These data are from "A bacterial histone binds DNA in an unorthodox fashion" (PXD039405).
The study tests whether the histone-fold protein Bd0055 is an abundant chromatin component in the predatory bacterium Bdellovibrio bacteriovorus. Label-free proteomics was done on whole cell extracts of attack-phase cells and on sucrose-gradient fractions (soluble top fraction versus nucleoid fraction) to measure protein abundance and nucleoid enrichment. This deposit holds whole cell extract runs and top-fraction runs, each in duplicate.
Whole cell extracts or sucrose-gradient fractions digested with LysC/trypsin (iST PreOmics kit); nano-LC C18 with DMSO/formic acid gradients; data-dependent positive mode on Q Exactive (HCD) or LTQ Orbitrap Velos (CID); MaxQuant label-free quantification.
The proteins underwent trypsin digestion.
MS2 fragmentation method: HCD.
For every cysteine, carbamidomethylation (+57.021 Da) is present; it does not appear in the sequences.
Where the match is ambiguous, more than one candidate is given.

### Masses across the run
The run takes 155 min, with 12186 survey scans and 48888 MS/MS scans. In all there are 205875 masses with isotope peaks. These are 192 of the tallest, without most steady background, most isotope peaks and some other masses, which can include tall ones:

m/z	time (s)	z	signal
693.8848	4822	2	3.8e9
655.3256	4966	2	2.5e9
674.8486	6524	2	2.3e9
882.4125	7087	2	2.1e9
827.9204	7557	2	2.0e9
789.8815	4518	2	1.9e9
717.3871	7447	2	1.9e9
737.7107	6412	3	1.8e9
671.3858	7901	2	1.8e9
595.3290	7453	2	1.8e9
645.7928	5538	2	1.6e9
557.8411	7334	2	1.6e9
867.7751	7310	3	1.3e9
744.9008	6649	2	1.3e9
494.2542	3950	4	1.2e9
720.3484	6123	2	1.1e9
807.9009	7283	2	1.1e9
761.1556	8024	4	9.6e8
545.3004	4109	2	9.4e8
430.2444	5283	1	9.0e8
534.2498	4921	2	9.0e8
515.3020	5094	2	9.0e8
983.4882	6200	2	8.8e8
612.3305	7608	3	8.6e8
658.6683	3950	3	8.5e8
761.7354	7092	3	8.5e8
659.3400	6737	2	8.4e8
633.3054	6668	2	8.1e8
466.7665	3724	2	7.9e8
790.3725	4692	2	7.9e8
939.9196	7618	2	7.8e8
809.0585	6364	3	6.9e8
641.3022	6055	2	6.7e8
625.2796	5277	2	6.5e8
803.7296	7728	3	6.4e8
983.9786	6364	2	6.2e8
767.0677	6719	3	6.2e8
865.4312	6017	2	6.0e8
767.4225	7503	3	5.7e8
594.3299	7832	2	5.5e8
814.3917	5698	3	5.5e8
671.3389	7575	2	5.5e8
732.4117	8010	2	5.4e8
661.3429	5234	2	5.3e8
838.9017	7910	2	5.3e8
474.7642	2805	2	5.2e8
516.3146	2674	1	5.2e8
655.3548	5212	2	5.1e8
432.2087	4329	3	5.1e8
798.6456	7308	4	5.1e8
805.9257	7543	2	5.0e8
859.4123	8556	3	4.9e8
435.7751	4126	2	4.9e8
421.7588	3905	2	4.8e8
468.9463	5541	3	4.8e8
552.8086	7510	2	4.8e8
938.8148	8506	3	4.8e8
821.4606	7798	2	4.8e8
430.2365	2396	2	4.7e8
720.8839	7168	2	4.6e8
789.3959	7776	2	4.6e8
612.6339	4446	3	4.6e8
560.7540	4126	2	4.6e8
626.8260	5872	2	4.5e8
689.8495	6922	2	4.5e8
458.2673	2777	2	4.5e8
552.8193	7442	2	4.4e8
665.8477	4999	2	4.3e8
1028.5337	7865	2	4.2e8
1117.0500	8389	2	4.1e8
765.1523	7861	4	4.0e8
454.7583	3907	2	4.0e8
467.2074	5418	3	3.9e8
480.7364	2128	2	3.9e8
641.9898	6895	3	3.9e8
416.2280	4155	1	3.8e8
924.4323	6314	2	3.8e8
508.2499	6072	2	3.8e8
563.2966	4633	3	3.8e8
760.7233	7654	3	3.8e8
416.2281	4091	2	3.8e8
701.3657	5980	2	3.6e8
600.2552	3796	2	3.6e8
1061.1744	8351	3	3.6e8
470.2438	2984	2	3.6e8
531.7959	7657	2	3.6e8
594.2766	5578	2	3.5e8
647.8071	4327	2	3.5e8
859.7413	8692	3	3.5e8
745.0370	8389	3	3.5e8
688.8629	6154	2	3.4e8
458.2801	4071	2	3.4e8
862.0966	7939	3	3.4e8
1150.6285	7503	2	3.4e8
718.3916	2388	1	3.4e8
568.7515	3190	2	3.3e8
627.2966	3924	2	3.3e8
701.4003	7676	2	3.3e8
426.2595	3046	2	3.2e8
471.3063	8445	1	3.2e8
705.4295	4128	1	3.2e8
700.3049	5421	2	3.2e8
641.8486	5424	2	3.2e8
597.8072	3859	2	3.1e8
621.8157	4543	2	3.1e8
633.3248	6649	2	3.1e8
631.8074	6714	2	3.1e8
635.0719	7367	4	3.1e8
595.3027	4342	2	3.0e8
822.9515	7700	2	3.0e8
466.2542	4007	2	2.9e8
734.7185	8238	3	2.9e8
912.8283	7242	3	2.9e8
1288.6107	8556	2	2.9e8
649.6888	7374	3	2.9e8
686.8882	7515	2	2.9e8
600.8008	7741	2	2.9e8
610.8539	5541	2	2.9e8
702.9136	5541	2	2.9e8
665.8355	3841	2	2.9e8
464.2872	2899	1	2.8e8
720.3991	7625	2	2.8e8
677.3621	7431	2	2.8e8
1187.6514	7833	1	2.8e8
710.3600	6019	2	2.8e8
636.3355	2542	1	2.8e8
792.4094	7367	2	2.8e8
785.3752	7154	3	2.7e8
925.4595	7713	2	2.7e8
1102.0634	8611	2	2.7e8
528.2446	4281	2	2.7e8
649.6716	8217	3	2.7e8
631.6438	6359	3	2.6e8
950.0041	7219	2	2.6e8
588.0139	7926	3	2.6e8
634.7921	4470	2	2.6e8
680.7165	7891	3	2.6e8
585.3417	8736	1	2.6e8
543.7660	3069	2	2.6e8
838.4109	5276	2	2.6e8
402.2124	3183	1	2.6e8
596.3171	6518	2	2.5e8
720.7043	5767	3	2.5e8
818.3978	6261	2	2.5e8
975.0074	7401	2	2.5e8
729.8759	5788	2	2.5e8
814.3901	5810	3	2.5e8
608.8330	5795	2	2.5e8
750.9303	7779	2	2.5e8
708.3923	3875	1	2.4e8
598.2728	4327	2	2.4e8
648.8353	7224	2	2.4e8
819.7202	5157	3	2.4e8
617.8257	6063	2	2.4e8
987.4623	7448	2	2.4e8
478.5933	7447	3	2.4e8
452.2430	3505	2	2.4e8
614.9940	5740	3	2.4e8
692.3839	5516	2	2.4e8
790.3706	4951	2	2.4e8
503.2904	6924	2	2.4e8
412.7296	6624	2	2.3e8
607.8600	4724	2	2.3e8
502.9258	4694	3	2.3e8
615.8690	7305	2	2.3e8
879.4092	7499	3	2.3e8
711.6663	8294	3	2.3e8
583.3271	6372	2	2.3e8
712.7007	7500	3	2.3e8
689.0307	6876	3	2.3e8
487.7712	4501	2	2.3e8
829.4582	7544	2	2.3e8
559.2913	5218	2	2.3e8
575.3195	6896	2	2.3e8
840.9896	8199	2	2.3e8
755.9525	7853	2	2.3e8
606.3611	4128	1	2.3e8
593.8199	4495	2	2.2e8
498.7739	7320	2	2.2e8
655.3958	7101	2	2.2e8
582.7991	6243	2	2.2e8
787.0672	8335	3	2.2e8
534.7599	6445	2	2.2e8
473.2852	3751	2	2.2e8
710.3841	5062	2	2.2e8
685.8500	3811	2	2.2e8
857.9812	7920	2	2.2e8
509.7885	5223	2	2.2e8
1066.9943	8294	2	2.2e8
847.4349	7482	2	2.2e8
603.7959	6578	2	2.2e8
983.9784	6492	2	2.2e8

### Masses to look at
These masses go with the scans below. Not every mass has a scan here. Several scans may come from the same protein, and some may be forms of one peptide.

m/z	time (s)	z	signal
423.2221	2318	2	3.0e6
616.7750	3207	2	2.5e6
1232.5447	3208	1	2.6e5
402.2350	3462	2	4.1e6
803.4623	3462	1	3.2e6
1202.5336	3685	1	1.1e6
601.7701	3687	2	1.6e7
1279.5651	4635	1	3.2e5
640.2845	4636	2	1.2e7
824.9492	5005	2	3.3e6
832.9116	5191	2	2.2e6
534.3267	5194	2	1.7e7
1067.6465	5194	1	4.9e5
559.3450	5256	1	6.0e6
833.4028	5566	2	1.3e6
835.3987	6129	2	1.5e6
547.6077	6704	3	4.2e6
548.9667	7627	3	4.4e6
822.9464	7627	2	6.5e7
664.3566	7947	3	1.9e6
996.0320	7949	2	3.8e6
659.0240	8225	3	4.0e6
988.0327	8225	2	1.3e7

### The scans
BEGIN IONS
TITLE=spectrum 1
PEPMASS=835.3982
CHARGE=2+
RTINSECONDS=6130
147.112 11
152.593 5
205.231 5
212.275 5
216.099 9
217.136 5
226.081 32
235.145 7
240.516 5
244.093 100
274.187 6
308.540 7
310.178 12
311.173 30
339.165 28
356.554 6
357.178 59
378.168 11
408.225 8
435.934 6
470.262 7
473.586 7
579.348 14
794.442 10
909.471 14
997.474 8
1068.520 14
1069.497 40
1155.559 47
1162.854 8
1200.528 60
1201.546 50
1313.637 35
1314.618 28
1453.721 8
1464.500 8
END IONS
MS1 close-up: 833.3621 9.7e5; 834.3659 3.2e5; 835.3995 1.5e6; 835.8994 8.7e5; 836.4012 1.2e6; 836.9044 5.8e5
Plausible peptides: {"ENIIMCDSQGVIYK": "confident, 99%"}
Protein: Malate dehydrogenase (mdh, Q6MM15)
Fragment annotation: 147.112 = y1, 216.099 = a2, 226.081 = b2-18, 244.093 = b2, 310.178 = y2, 339.165 = b3-18, 357.178 = b3, 470.262 = b4, 579.348 = y5, 794.442 = y7, 909.471 = y8, 1069.497 = y9, 1200.528 = y10, 1313.637 = y11

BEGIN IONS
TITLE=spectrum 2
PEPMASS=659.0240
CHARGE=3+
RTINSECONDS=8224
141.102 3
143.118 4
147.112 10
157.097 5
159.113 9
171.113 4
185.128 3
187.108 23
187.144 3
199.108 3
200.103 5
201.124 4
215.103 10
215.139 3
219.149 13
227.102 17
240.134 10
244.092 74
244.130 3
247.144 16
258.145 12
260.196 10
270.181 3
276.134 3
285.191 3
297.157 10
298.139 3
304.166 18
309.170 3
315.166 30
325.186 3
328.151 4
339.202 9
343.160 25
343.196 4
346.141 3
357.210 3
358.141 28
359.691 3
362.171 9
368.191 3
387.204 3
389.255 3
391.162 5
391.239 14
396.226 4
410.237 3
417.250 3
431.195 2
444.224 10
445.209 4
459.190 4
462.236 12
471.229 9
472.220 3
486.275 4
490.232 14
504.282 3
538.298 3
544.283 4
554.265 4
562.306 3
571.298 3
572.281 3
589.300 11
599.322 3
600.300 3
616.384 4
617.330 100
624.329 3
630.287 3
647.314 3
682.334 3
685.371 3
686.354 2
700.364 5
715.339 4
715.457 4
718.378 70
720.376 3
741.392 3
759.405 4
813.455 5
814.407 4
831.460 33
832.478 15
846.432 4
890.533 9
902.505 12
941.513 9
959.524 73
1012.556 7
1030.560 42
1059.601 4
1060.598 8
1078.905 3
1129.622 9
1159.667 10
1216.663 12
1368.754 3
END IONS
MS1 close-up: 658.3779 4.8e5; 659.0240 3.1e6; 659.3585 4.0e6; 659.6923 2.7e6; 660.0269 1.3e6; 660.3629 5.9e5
Plausible peptides: {"GADVFVGLSVAGALTPEMLK": "confident, 99%"}
Protein: Malate dehydrogenase (mdh, Q6MM15)
Fragment annotation: 143.118 = int GL-28, 147.112 = y1, 157.097 = int VG, 159.113 = int SV-28, 171.113 = int GL, 185.128 = int AL, 187.108 = int SV, 187.144 = int LT-28, 199.108 = int TP, 200.103 = int AGA, 201.124 = int LS, 215.103 = int DV, 215.139 = int LT, 219.149 = int VF-28, 227.102 = int PE, 240.134 = int GLS-18, 244.092 = b3, 247.144 = int VF, 258.145 = int GLS, 260.196 = y2, 270.181 = int VGL, 304.166 = int FVG, 309.170 = y5^2, 315.166 = a4, 328.151 = int TPE, 343.160 = b4, 343.196 = int GALT, 357.210 = int VGLS, 358.141 = int PEM, 359.691 = y6^2, 362.171 = int DVF, 391.239 = y3, 417.250 = int FVGL, 459.190 = int TPEM, 462.236 = a5, 471.229 = int PEML, 472.220 = b5-18, 490.232 = b5, 571.298 = b6-18, 589.300 = b6, 599.322 = y5-18, 600.300 = y5-17, 617.330 = y5, 685.371 = y14-17^2, 700.364 = y6-18, 718.378 = y6, 741.392 = b8-18, 759.405 = b8, 813.455 = y7-18, 831.460 = y7, 846.432 = b9, 902.505 = y8, 941.513 = y9-18, 959.524 = y9, 1012.556 = y10-18, 1030.560 = y10, 1129.622 = y11, 1216.663 = y12, 1368.754 = y14-18

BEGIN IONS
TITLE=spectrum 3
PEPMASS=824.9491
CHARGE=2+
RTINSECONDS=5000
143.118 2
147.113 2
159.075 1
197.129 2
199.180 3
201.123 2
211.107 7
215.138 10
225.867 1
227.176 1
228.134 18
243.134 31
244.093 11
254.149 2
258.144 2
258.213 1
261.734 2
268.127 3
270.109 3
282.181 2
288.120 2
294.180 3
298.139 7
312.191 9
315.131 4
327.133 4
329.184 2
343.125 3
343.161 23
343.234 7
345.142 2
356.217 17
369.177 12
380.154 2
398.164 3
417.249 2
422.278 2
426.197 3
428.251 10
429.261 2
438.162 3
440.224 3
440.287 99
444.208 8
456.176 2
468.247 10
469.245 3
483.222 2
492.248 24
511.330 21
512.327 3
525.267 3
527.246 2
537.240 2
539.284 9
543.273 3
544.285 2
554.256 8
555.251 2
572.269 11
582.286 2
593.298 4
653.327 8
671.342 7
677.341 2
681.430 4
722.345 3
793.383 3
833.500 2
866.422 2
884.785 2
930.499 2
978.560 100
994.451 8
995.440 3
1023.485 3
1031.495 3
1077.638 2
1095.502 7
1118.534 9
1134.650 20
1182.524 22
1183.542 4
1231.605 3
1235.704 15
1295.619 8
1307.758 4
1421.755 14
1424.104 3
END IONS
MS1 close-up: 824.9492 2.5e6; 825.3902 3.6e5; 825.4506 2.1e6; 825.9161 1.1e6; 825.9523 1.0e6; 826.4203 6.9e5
Plausible peptides: {"VQDATGVPAEAVAPPVK": "confident, 99%"}
Protein: Uncharacterized protein (Bd0454, Q6MQL1)
Fragment annotation: 147.113 = y1, 159.075 = int TG, 197.129 = int VP, 211.107 = b2-17, 228.134 = b2, 244.093 = int QD, 254.149 = int GVP, 258.144 = int TGV, 270.109 = int DAT-18, 288.120 = int DAT, 294.180 = int PPV, 298.139 = int PAE, 315.131 = int QDA, 329.184 = int ATGV, 343.161 = b3, 343.234 = y3, 345.142 = int DATG, 369.177 = int PAEA, 422.278 = y4-18, 440.287 = y4, 468.247 = int PAEAV, 511.330 = y5, 539.284 = int PAEAVA, 554.256 = b6-18, 555.251 = b6-17, 572.269 = b6, 653.327 = b7-18, 671.342 = b7, 681.430 = y7, 978.560 = y10, 1077.638 = y11, 1134.650 = y12, 1235.704 = y13, 1421.755 = y15
Likely co-fragmented peptide: LEILSTSNAETPM[Oxidation]TK, charge 2, m/z 825.92; its peaks: 243.134 = b2, 356.217 = b3, 492.248 = y4, 593.298 = y5, 994.451 = y9, 1095.502 = y10, 1182.524 = y11, 1295.619 = y12

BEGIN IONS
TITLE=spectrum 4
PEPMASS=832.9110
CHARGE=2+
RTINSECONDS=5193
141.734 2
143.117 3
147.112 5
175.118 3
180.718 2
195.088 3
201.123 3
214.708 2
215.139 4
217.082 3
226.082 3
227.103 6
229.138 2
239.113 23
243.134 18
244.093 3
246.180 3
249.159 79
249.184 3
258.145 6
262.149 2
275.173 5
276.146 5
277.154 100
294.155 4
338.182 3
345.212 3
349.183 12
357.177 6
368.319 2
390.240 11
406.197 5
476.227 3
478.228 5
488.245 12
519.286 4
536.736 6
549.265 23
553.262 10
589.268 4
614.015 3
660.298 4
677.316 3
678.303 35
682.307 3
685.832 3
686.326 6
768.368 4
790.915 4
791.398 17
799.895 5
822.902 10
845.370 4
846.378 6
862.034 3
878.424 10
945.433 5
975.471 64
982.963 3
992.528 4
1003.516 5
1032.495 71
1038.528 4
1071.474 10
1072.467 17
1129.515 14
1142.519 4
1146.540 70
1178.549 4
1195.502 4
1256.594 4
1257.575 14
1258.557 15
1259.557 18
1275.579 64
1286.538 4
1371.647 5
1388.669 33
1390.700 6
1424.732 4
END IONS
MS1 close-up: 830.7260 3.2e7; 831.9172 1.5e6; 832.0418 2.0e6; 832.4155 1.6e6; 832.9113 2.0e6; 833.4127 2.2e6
Plausible peptides: {"IYIENGPSIEAESSR": "confident, 99%"}
Protein: Uncharacterized protein (Bd0454, Q6MQL1)
Fragment annotation: 175.118 = y1, 201.123 = int SI, 215.139 = int IE-28, 217.082 = int ES, 226.082 = int EN-18, 243.134 = int IE, 244.093 = int EN, 249.159 = a2, 262.149 = y2, 277.154 = b2, 349.183 = y3, 357.177 = int IEN, 390.240 = b3, 406.197 = int YIE, 478.228 = y4, 488.245 = y9^2, 519.286 = b4, 549.265 = y5, 660.298 = y6-18, 678.303 = y6, 685.832 = y13-18^2, 686.326 = y13-17^2, 791.398 = y7, 878.424 = y8, 975.471 = y9, 1032.495 = y10, 1129.515 = y11-17, 1146.540 = y11, 1257.575 = y12-18, 1258.557 = y12-17, 1259.557 = y12-17 M+1, 1275.579 = y12, 1371.647 = y13-17, 1388.669 = y13

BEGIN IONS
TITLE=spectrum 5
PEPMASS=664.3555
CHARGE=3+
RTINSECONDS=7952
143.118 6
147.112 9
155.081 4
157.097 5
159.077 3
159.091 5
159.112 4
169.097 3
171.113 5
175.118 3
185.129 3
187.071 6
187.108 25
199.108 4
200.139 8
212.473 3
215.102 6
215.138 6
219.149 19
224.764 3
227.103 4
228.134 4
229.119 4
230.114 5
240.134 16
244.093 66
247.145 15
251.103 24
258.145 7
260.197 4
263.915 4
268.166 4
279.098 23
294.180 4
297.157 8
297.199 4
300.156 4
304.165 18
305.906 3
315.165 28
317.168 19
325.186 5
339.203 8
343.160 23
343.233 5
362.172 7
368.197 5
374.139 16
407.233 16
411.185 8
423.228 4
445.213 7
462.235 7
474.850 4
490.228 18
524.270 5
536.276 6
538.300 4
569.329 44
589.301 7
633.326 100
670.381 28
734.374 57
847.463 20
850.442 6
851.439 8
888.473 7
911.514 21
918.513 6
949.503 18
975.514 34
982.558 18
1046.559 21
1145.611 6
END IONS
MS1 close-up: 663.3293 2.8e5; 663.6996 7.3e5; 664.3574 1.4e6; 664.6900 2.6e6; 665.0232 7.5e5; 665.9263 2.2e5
Compared with scan 2, this peptide measures about 15.99 Da heavier. The peaks in common include that scan's b3, b4, b5, b6, y1 and y2. Moved by the same mass, divided by the ion's charge: scan 2's y3 to 407.233, y5 to 633.326, y5^2 to 317.168, y6 to 734.374, y7 to 847.463.
Plausible peptides: {"GADVFVGLSVAGALTPEM[Oxidation]LK": "confident, 99%"}
Protein: Malate dehydrogenase (mdh, Q6MM15)
Fragment annotation: 143.118 = int GL-28, 147.112 = y1, 157.097 = int VG, 159.077 = int AD-28, 159.112 = int SV-28, 169.097 = int SV-18, 171.113 = int GL, 185.129 = int AL, 187.071 = int AD, 187.108 = int SV, 199.108 = int TP, 215.102 = int DV, 215.138 = int LT, 219.149 = int VF-28, 227.103 = int PE, 228.134 = int VAG, 240.134 = int GLS-18, 244.093 = b3, 247.145 = int VF, 258.145 = int GLS, 260.197 = y2, 304.165 = int FVG, 315.165 = a4, 317.168 = y5^2, 343.160 = b4, 343.233 = y3-64, 362.172 = int DVF, 374.139 = int PEM[Oxidation], 407.233 = y3, 462.235 = a5, 490.228 = b5, 536.276 = y4, 569.329 = y5-64, 589.301 = b6, 633.326 = y5, 670.381 = y6-64, 734.374 = y6, 847.463 = y7, 911.514 = y9-64, 918.513 = y8, 975.514 = y9, 982.558 = y10-64, 1046.559 = y10, 1145.611 = y11

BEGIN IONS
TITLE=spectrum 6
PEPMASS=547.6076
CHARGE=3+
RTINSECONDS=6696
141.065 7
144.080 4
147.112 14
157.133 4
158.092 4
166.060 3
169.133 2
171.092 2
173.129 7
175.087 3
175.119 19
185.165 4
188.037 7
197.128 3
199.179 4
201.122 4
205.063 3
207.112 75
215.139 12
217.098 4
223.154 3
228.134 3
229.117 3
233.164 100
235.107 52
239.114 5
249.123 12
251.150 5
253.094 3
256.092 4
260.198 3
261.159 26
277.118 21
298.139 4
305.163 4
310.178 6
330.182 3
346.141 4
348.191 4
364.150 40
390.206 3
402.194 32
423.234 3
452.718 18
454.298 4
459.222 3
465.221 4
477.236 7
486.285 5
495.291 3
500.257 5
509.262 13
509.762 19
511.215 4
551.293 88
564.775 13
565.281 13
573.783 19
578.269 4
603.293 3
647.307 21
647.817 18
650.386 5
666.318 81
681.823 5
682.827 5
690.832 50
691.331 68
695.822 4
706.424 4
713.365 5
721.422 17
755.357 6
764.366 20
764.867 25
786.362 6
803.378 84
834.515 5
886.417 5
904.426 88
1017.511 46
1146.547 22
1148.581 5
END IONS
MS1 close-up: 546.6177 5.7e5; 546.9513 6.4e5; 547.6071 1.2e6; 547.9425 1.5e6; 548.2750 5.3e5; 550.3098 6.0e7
Plausible peptides: {"IFSFELTHDGATFR": "confident, 99%"}
Protein: Uncharacterized protein (Bd0454, Q6MQL1)
Fragment annotation: 158.092 = y1-17, 175.119 = y1, 197.128 = int LT-18, 207.112 = int FS-28, 215.139 = int LT, 217.098 = int FS-18, 233.164 = a2, 235.107 = int FS, 239.114 = int TH, 249.123 = int TF, 253.094 = int HD, 261.159 = b2, 277.118 = int FE, 305.163 = y2-17, 330.182 = b3-18, 346.141 = int SFE-18, 348.191 = b3, 364.150 = int SFE, 402.194 = y7^2, 423.234 = y3, 452.718 = y8^2, 477.236 = int SFEL, 500.257 = y9-18^2, 509.262 = y9^2, 511.215 = int FSFE, 551.293 = y5, 564.775 = y10-18^2, 565.281 = y10-18^2 M+1, 573.783 = y10^2, 647.307 = y11^2, 666.318 = y6, 681.823 = y12-18^2, 690.832 = y12^2, 691.331 = y12^2 M+1, 755.357 = y13-18^2, 764.366 = y13^2, 764.867 = y13^2 M+1, 786.362 = y7-17, 803.378 = y7, 886.417 = y8-18, 904.426 = y8, 1017.511 = y9, 1146.547 = y10

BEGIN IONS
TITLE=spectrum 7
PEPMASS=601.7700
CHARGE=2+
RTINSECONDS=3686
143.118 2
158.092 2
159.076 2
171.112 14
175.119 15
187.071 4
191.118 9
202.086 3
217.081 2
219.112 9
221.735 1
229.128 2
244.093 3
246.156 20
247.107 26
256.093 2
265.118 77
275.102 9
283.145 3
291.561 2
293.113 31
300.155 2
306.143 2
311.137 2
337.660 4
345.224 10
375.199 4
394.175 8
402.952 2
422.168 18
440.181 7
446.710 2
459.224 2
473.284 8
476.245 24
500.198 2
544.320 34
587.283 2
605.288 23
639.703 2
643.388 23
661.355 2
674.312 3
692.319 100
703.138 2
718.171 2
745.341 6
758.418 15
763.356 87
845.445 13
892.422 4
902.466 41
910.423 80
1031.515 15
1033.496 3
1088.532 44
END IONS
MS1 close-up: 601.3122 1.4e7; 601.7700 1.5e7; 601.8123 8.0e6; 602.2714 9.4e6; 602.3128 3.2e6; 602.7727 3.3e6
Plausible peptides: {"EYFASETEAR": "confident, 99%"}
Protein: Malate dehydrogenase (mdh, Q6MM15)
Fragment annotation: 158.092 = y1-17, 159.076 = int AS, 175.119 = y1, 191.118 = int FA-28, 217.081 = int SE, 219.112 = int FA, 229.128 = y2-17, 246.156 = y2, 265.118 = a2, 275.102 = b2-18, 283.145 = int YF-28, 293.113 = b2, 306.143 = int FAS, 311.137 = int YF, 337.660 = y6-18^2, 375.199 = y3, 422.168 = b3-18, 440.181 = b3, 446.710 = y8-18^2, 476.245 = y4, 587.283 = y5-18, 605.288 = y5, 674.312 = y6-18, 692.319 = y6, 745.341 = y7-18, 763.356 = y7, 892.422 = y8-18, 910.423 = y8
Likely co-fragmented peptide: IGEGSDVAQAVR, charge 2, m/z 601.31; its peaks: 171.112 = b2, 300.155 = b3, 345.224 = y3, 473.284 = y4, 544.320 = y5, 643.388 = y6, 758.418 = y7, 845.445 = y8, 902.466 = y9, 1031.515 = y10, 1088.532 = y11

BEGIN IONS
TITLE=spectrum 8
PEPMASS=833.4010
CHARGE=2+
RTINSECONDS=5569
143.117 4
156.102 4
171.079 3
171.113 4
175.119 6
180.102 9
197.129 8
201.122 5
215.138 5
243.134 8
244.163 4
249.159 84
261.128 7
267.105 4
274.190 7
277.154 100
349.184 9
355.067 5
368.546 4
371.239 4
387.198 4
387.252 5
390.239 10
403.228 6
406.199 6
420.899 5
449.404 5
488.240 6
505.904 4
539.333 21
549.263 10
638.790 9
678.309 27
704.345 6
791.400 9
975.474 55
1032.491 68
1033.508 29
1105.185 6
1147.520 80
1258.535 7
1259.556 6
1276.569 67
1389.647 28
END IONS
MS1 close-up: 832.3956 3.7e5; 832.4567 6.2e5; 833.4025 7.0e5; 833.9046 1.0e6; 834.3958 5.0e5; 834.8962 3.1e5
Against scan 4, the neutral mass is about 0.98 Da heavier. The peaks in common include scan 4's b3, y1, y3, y5, y6, y9, y9^2 and y10. Shifted by that mass: scan 4's y11 to 1147.520, y12 to 1276.569, y13 to 1389.647.
Plausible peptides: {"IYIEN[Deamidated]GPSIEAESSR": "confident, 99%"}
Protein: Uncharacterized protein (Bd0454, Q6MQL1)
Fragment annotation: 175.119 = y1, 201.122 = int SI, 215.138 = int IE-28, 243.134 = int IE, 249.159 = a2, 277.154 = b2, 349.184 = y3, 387.198 = y7-18^2, 390.239 = b3, 406.199 = int YIE, 488.240 = y9^2, 549.263 = y5, 638.790 = y12^2, 678.309 = y6, 975.474 = y9, 1032.491 = y10, 1147.520 = y11, 1276.569 = y12, 1389.647 = y13

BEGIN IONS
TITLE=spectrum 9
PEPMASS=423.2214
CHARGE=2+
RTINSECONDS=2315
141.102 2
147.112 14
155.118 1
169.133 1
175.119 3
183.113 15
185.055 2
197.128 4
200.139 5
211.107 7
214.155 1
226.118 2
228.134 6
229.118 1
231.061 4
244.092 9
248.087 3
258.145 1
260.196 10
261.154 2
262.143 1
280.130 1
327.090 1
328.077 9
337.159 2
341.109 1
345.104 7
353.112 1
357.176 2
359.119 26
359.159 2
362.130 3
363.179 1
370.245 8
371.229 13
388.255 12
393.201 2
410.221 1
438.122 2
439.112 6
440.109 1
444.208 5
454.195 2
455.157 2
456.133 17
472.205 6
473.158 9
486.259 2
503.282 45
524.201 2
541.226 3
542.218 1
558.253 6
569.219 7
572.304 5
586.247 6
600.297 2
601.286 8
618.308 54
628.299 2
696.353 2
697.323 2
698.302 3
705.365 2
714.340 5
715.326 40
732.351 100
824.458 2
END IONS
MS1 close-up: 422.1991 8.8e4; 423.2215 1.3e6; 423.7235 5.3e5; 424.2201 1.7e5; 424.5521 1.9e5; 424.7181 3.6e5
Plausible peptides: {"INVNEEK": "tentative, 55%", "LNESTGPK": "doubtful, 5%"}
More than one sequence is compatible with the scan.
Protein: ABC-type transporter, ATPase component (Bd3569, Q6MHH5), if the peptide is right
Fragment annotation (first sequence): 147.112 = y1, 200.139 = a2, 211.107 = b2-17, 228.134 = b2, 244.092 = int NE, 258.145 = y2-18, 472.205 = int VNEE, 600.297 = y5-18, 601.286 = y5-17, 618.308 = y5, 714.340 = y6-18, 715.326 = y6-17, 732.351 = y6

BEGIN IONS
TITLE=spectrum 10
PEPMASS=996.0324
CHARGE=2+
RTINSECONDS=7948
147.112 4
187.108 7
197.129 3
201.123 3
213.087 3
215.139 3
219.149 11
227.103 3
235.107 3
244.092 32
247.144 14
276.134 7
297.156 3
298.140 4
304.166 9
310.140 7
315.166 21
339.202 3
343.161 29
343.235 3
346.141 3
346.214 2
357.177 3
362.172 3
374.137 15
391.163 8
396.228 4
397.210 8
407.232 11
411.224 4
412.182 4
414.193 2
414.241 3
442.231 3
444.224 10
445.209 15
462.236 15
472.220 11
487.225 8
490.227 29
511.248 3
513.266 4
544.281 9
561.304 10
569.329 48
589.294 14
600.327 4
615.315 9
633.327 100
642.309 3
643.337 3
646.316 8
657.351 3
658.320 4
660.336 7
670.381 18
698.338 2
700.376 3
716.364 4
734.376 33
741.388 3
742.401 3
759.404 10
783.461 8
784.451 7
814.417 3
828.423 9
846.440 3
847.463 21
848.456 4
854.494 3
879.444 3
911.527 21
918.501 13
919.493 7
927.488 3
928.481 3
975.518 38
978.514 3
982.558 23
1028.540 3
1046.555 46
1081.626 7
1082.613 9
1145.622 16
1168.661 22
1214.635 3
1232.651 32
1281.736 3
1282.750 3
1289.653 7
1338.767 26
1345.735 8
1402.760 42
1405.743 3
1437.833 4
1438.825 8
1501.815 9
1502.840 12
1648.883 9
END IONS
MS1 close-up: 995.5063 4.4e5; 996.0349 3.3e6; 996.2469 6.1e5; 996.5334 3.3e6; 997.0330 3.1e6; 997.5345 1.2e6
The same neutral mass as scan 5, in a different charge state and at about the same time. Shared peaks include that scan's y3, y5, y6, y7, y8, y9, y10 and y11.
Plausible peptides: {"GADVFVGLSVAGALTPEM[Oxidation]LK": "confident, 99%"}
Protein: Malate dehydrogenase (mdh, Q6MM15)
Fragment annotation: 147.112 = y1, 187.108 = int SV, 197.129 = int LT-18, 201.123 = int LS, 215.139 = int LT, 219.149 = int VF-28, 227.103 = int PE, 244.092 = b3, 247.144 = int VF, 304.166 = int FVG, 315.166 = a4, 343.161 = b4, 343.235 = y3-64, 346.214 = int VFV, 362.172 = int DVF, 374.137 = int PEM[Oxidation], 407.232 = y3, 462.236 = a5, 472.220 = b5-18, 487.225 = int PEM[Oxidation]L, 490.227 = b5, 561.304 = a6, 569.329 = y5-64, 589.294 = b6, 615.315 = y5-18, 633.327 = y5, 646.316 = b7, 670.381 = y6-64, 716.364 = y6-18, 734.376 = y6, 741.388 = b8-18, 742.401 = y15-18^2, 759.404 = b8, 783.461 = y7-64, 828.423 = b9-18, 846.440 = b9, 847.463 = y7, 854.494 = y8-64, 918.501 = y8, 927.488 = b10-18, 975.518 = y9, 982.558 = y10-64, 1028.540 = y10-18, 1046.555 = y10, 1081.626 = y11-64, 1145.622 = y11, 1168.661 = y12-64, 1214.635 = y12-18, 1232.651 = y12, 1281.736 = y13-64, 1282.750 = y13-64 M+1, 1338.767 = y14-64, 1345.735 = y13, 1402.760 = y14, 1437.833 = y15-64, 1501.815 = y15, 1648.883 = y16

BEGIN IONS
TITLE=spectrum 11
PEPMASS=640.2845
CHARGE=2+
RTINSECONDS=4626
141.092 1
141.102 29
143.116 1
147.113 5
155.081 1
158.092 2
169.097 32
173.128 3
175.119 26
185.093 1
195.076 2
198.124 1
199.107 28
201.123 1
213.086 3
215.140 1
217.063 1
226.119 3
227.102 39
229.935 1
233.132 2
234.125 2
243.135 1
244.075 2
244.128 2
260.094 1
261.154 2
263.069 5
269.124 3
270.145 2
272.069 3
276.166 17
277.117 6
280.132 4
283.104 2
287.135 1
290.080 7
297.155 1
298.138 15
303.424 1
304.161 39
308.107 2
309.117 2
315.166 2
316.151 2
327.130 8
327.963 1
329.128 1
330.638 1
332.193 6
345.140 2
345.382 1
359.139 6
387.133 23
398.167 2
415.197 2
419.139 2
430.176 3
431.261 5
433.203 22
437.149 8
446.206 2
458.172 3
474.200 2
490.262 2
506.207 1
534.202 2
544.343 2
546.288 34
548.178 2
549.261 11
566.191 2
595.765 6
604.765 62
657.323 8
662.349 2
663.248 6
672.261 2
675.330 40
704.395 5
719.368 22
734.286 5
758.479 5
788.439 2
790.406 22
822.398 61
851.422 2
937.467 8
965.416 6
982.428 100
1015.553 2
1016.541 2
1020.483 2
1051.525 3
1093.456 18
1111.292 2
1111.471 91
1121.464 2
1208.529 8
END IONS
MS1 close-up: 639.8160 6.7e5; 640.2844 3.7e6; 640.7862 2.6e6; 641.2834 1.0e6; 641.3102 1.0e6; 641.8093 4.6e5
Plausible peptides: {"APECFEIEER": "confident, 99%"}
Protein: Malate dehydrogenase (mdh, Q6MM15)
Fragment annotation: 141.102 = a2, 158.092 = y1-17, 169.097 = b2, 175.119 = y1, 199.107 = int PE-28, 215.140 = int EI-28, 227.102 = int PE, 243.135 = int EI, 270.145 = a3, 272.069 = int EC-18, 277.117 = int FE, 280.132 = b3-18, 287.135 = y2-17, 290.080 = int EC, 298.138 = b3, 304.161 = y2, 308.107 = int CF, 387.133 = int PEC, 415.197 = y3-18, 419.139 = int ECF-18, 430.176 = a4, 433.203 = y3, 437.149 = int ECF, 458.172 = b4, 534.202 = int PECF, 546.288 = y4, 566.191 = int ECFE, 595.765 = y9-18^2, 604.765 = y9^2, 657.323 = y5-18, 663.248 = int PECFE, 675.330 = y5, 734.286 = b6, 822.398 = y6, 982.428 = y7, 1093.456 = y8-18, 1111.471 = y8, 1208.529 = y9

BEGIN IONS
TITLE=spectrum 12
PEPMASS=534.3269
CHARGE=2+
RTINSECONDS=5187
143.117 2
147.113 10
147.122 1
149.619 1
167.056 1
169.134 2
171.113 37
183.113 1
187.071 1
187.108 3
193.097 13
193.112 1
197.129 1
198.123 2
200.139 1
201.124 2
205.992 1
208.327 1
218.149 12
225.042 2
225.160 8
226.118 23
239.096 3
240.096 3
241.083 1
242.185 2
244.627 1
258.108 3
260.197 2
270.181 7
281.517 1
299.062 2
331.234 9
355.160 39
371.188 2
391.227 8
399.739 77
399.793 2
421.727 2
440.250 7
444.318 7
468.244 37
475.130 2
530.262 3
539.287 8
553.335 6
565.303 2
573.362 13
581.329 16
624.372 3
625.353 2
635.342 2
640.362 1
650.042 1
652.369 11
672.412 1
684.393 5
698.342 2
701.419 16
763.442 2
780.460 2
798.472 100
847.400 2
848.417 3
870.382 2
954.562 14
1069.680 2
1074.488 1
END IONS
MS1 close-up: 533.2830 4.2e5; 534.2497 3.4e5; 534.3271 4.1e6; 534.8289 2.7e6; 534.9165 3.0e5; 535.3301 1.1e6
Plausible peptides: {"IGVPQEIIAK": "fairly confident, 90%"}
Protein: Putative integral membrane protein containing HD domain (Bd2421, Q6MKH2)
Fragment annotation: 143.117 = a2, 147.113 = y1, 169.134 = int VP-28, 171.113 = b2, 197.129 = int VP, 198.123 = int PQ-28, 200.139 = y2-18, 201.124 = y2-17, 218.149 = y2, 226.118 = int PQ, 240.096 = int QE-18, 242.185 = a3, 258.108 = int QE, 270.181 = b3, 331.234 = y3, 355.160 = int PQE, 391.227 = y7-17^2, 399.739 = y7^2, 444.318 = y4, 468.244 = int PQEI, 573.362 = y5, 581.329 = int PQEII, 652.369 = int PQEIIA, 684.393 = y6-17, 701.419 = y6, 780.460 = y7-18, 798.472 = y7, 954.562 = y9

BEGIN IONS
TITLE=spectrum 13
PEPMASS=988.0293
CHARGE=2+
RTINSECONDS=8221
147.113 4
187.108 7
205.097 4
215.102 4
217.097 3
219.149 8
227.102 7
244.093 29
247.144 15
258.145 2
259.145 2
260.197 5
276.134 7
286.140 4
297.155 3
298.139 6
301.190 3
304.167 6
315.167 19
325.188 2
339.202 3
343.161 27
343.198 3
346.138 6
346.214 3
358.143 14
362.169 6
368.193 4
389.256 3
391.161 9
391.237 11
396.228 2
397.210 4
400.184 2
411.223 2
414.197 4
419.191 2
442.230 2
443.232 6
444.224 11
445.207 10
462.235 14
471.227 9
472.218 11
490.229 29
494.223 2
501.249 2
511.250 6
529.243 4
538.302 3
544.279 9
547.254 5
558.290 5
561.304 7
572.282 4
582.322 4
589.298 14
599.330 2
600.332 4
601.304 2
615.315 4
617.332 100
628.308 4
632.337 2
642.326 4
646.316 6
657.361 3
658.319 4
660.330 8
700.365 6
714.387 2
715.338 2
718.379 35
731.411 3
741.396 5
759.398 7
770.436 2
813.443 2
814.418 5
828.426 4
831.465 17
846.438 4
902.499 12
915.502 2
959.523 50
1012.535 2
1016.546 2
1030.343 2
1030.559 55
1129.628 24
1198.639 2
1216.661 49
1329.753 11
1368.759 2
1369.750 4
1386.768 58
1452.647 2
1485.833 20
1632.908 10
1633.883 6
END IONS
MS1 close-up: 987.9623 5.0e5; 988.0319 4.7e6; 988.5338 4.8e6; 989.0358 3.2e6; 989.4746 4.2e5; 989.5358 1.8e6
Same neutral mass as scan 2, at another charge and at about the same time. The peaks in common include that scan's y5, y6, y7, y8, y9, y10, y11 and y12.
Plausible peptides: {"GADVFVGLSVAGALTPEMLK": "confident, 99%"}
Protein: Malate dehydrogenase (mdh, Q6MM15)
Fragment annotation: 147.113 = y1, 187.108 = int SV, 215.102 = int DV, 219.149 = int VF-28, 227.102 = int PE, 244.093 = b3, 247.144 = int VF, 258.145 = int GLS, 260.197 = y2, 286.140 = int ADV, 304.167 = int FVG, 315.167 = a4, 343.161 = b4, 343.198 = int GALT, 346.214 = int VFV, 358.143 = int PEM, 362.169 = int DVF, 391.237 = y3, 462.235 = a5, 471.227 = int PEML, 472.218 = b5-18, 490.229 = b5, 561.304 = a6, 589.298 = b6, 617.332 = y5, 628.308 = b7-18, 646.316 = b7, 700.365 = y6-18, 718.379 = y6, 731.411 = a8, 741.396 = b8-18, 759.398 = b8, 828.426 = b9-18, 831.465 = y7, 846.438 = b9, 902.499 = y8, 959.523 = y9, 1016.546 = b11, 1030.559 = y10, 1129.628 = y11, 1198.639 = y12-18, 1216.661 = y12, 1329.753 = y13, 1368.759 = y14-18, 1369.750 = y14-17, 1386.768 = y14, 1485.833 = y15, 1632.908 = y16

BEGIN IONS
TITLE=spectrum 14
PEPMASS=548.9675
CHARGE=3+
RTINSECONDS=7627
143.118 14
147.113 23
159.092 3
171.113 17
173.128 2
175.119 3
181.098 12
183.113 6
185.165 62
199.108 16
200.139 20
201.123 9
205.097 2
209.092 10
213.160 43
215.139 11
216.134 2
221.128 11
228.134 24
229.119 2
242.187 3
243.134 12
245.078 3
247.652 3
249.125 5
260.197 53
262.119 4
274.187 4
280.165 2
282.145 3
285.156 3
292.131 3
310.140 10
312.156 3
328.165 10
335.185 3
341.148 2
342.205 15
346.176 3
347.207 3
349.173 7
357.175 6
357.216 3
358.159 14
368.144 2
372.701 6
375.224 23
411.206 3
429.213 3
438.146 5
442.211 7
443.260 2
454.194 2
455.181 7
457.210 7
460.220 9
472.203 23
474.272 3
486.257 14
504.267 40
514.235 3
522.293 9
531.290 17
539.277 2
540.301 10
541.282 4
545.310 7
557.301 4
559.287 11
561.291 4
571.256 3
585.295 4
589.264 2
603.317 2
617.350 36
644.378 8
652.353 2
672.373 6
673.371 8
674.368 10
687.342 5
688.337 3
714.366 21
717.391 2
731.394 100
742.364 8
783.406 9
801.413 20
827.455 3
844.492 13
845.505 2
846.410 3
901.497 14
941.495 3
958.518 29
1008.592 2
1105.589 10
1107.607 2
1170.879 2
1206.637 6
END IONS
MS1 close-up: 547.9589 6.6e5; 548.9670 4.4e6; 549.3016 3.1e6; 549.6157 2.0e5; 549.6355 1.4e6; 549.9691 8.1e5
Plausible peptides: {"VLEPTFGGINLEDIK": "confident, 99%"}
Protein: Malate dehydrogenase (mdh, Q6MM15)
Fragment annotation: 143.118 = int GI-28, 147.113 = y1, 171.113 = int GI, 181.098 = int PT-18, 185.165 = a2, 199.108 = int PT, 200.139 = int IN-28, 201.123 = int DI-28, 205.097 = int FG, 213.160 = b2, 215.139 = int LE-28, 221.128 = int TF-28, 228.134 = int IN, 229.119 = int DI, 242.187 = y2-18, 243.134 = int LE, 245.078 = int ED, 249.125 = int TF, 260.197 = y2, 262.119 = int FGG, 285.156 = int GIN, 328.165 = int PTF-18, 342.205 = b3, 346.176 = int PTF, 357.175 = int NLE, 357.216 = y3-18, 358.159 = int LED, 375.224 = y3, 460.220 = int PTFGG, 472.203 = int NLED, 486.257 = y4-18, 504.267 = y4, 522.293 = b5-18, 540.301 = b5, 617.350 = y5, 652.353 = y12^2, 714.366 = y6-17, 731.394 = y6, 783.406 = b8-18, 801.413 = b8, 827.455 = y7-17, 901.497 = y8, 941.495 = y9-17, 958.518 = y9, 1105.589 = y10, 1206.637 = y11

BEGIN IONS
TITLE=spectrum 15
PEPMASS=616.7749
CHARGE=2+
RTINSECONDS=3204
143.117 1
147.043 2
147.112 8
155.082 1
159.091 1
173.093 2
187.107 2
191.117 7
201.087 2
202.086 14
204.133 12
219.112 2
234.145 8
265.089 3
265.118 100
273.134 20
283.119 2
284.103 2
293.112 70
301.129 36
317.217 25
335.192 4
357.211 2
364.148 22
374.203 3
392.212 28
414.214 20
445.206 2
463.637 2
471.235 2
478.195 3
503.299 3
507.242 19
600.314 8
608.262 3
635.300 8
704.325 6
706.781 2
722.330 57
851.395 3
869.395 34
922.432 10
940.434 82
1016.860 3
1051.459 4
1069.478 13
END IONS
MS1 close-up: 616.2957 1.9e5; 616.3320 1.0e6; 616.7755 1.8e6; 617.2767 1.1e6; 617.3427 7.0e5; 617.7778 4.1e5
Plausible peptides: {"YEAFSQDGTSK": "confident, 99%"}
Protein: Uncharacterized protein (Bd0454, Q6MQL1)
Fragment annotation: 147.112 = y1, 173.093 = int EA-28, 191.117 = int AF-28, 201.087 = int EA, 219.112 = int AF, 234.145 = y2, 265.118 = a2, 293.112 = b2, 335.192 = y3, 364.148 = b3, 374.203 = y4-18, 392.212 = y4, 478.195 = int FSQD, 507.242 = y5, 608.262 = p-17^2, 635.300 = y6, 704.325 = y7-18, 722.330 = y7, 851.395 = y8-18, 869.395 = y8, 922.432 = y9-18, 940.434 = y9, 1051.459 = y10-18, 1069.478 = y10

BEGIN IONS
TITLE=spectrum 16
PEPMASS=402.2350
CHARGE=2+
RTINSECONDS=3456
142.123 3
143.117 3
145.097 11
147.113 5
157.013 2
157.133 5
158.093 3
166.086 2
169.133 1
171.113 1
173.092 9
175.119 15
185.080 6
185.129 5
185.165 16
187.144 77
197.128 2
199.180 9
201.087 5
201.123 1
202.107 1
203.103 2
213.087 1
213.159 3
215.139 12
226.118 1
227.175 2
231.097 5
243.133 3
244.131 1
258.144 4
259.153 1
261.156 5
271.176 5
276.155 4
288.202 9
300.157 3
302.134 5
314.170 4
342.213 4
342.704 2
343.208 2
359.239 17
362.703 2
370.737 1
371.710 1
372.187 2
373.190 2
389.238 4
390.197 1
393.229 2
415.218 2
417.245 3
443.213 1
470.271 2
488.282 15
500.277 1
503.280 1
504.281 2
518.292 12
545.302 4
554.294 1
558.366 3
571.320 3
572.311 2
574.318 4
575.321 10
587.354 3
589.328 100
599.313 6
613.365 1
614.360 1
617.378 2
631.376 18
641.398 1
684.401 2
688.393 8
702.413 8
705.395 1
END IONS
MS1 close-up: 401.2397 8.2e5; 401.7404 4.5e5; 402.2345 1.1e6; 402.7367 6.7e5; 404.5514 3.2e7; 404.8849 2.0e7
Plausible peptides: {"TLTEALR": "confident, 99%"}
Protein: Malate dehydrogenase (mdh, Q6MM15)
Fragment annotation: 157.133 = int AL-28, 158.093 = y1-17, 173.092 = int EA-28, 175.119 = y1, 185.129 = int AL, 187.144 = a2, 197.128 = b2-18, 201.087 = int EA, 203.103 = int TE-28, 213.087 = int TE-18, 215.139 = b2, 231.097 = int TE, 271.176 = y2-17, 288.202 = y2, 302.134 = int TEA, 314.170 = int EAL, 342.213 = y3-17, 342.704 = y6-18^2, 359.239 = y3, 393.229 = p-18^2, 415.218 = int LTEA, 470.271 = y4-18, 488.282 = y4, 571.320 = y5-18, 589.328 = y5, 684.401 = y6-18, 702.413 = y6

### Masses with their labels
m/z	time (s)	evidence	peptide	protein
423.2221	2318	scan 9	INVNEEK (uncertain)	ABC-type transporter, ATPase component (Q6MHH5), if the peptide is right
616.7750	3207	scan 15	YEAFSQDGTSK	Uncharacterized protein (Q6MQL1)
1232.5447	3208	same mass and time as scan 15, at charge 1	YEAFSQDGTSK	Uncharacterized protein (Q6MQL1)
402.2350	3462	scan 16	TLTEALR	mdh
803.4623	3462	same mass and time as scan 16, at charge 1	TLTEALR	mdh
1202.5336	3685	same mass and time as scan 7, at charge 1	EYFASETEAR	mdh
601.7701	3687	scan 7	EYFASETEAR	mdh
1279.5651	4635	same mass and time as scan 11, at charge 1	APECFEIEER	mdh
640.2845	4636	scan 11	APECFEIEER	mdh
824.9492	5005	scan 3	VQDATGVPAEAVAPPVK	Uncharacterized protein (Q6MQL1)
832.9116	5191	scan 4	IYIENGPSIEAESSR	Uncharacterized protein (Q6MQL1)
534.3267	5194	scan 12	IGVPQEIIAK	Putative integral membrane protein containing HD domain (Q6MKH2)
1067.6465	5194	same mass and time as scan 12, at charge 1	IGVPQEIIAK	Putative integral membrane protein containing HD domain (Q6MKH2)
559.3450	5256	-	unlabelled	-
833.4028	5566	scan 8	IYIEN[Deamidated]GPSIEAESSR	Uncharacterized protein (Q6MQL1)
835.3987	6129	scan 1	ENIIMCDSQGVIYK	mdh
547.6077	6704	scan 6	IFSFELTHDGATFR	Uncharacterized protein (Q6MQL1)
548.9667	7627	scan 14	VLEPTFGGINLEDIK	mdh
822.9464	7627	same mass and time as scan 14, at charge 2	VLEPTFGGINLEDIK	mdh
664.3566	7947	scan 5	GADVFVGLSVAGALTPEM[Oxidation]LK	mdh
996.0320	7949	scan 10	GADVFVGLSVAGALTPEM[Oxidation]LK	mdh
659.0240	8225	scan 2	GADVFVGLSVAGALTPEMLK	mdh
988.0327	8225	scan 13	GADVFVGLSVAGALTPEMLK	mdh

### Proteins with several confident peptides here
- Scans 1, 2, 5, 7, 10, 11, 13, 14 and 16: 6 peptides of Malate dehydrogenase (mdh, Q6MM15). These scans cover residues 15-39, 104-117 and 128-164 of its 657 residues.
- Scans 3, 4, 6, 8 and 15: 4 peptides of Uncharacterized protein (Bd0454, Q6MQL1). These scans cover residues 39-55, 148-162, 166-176 and 228-241 of its 259 residues.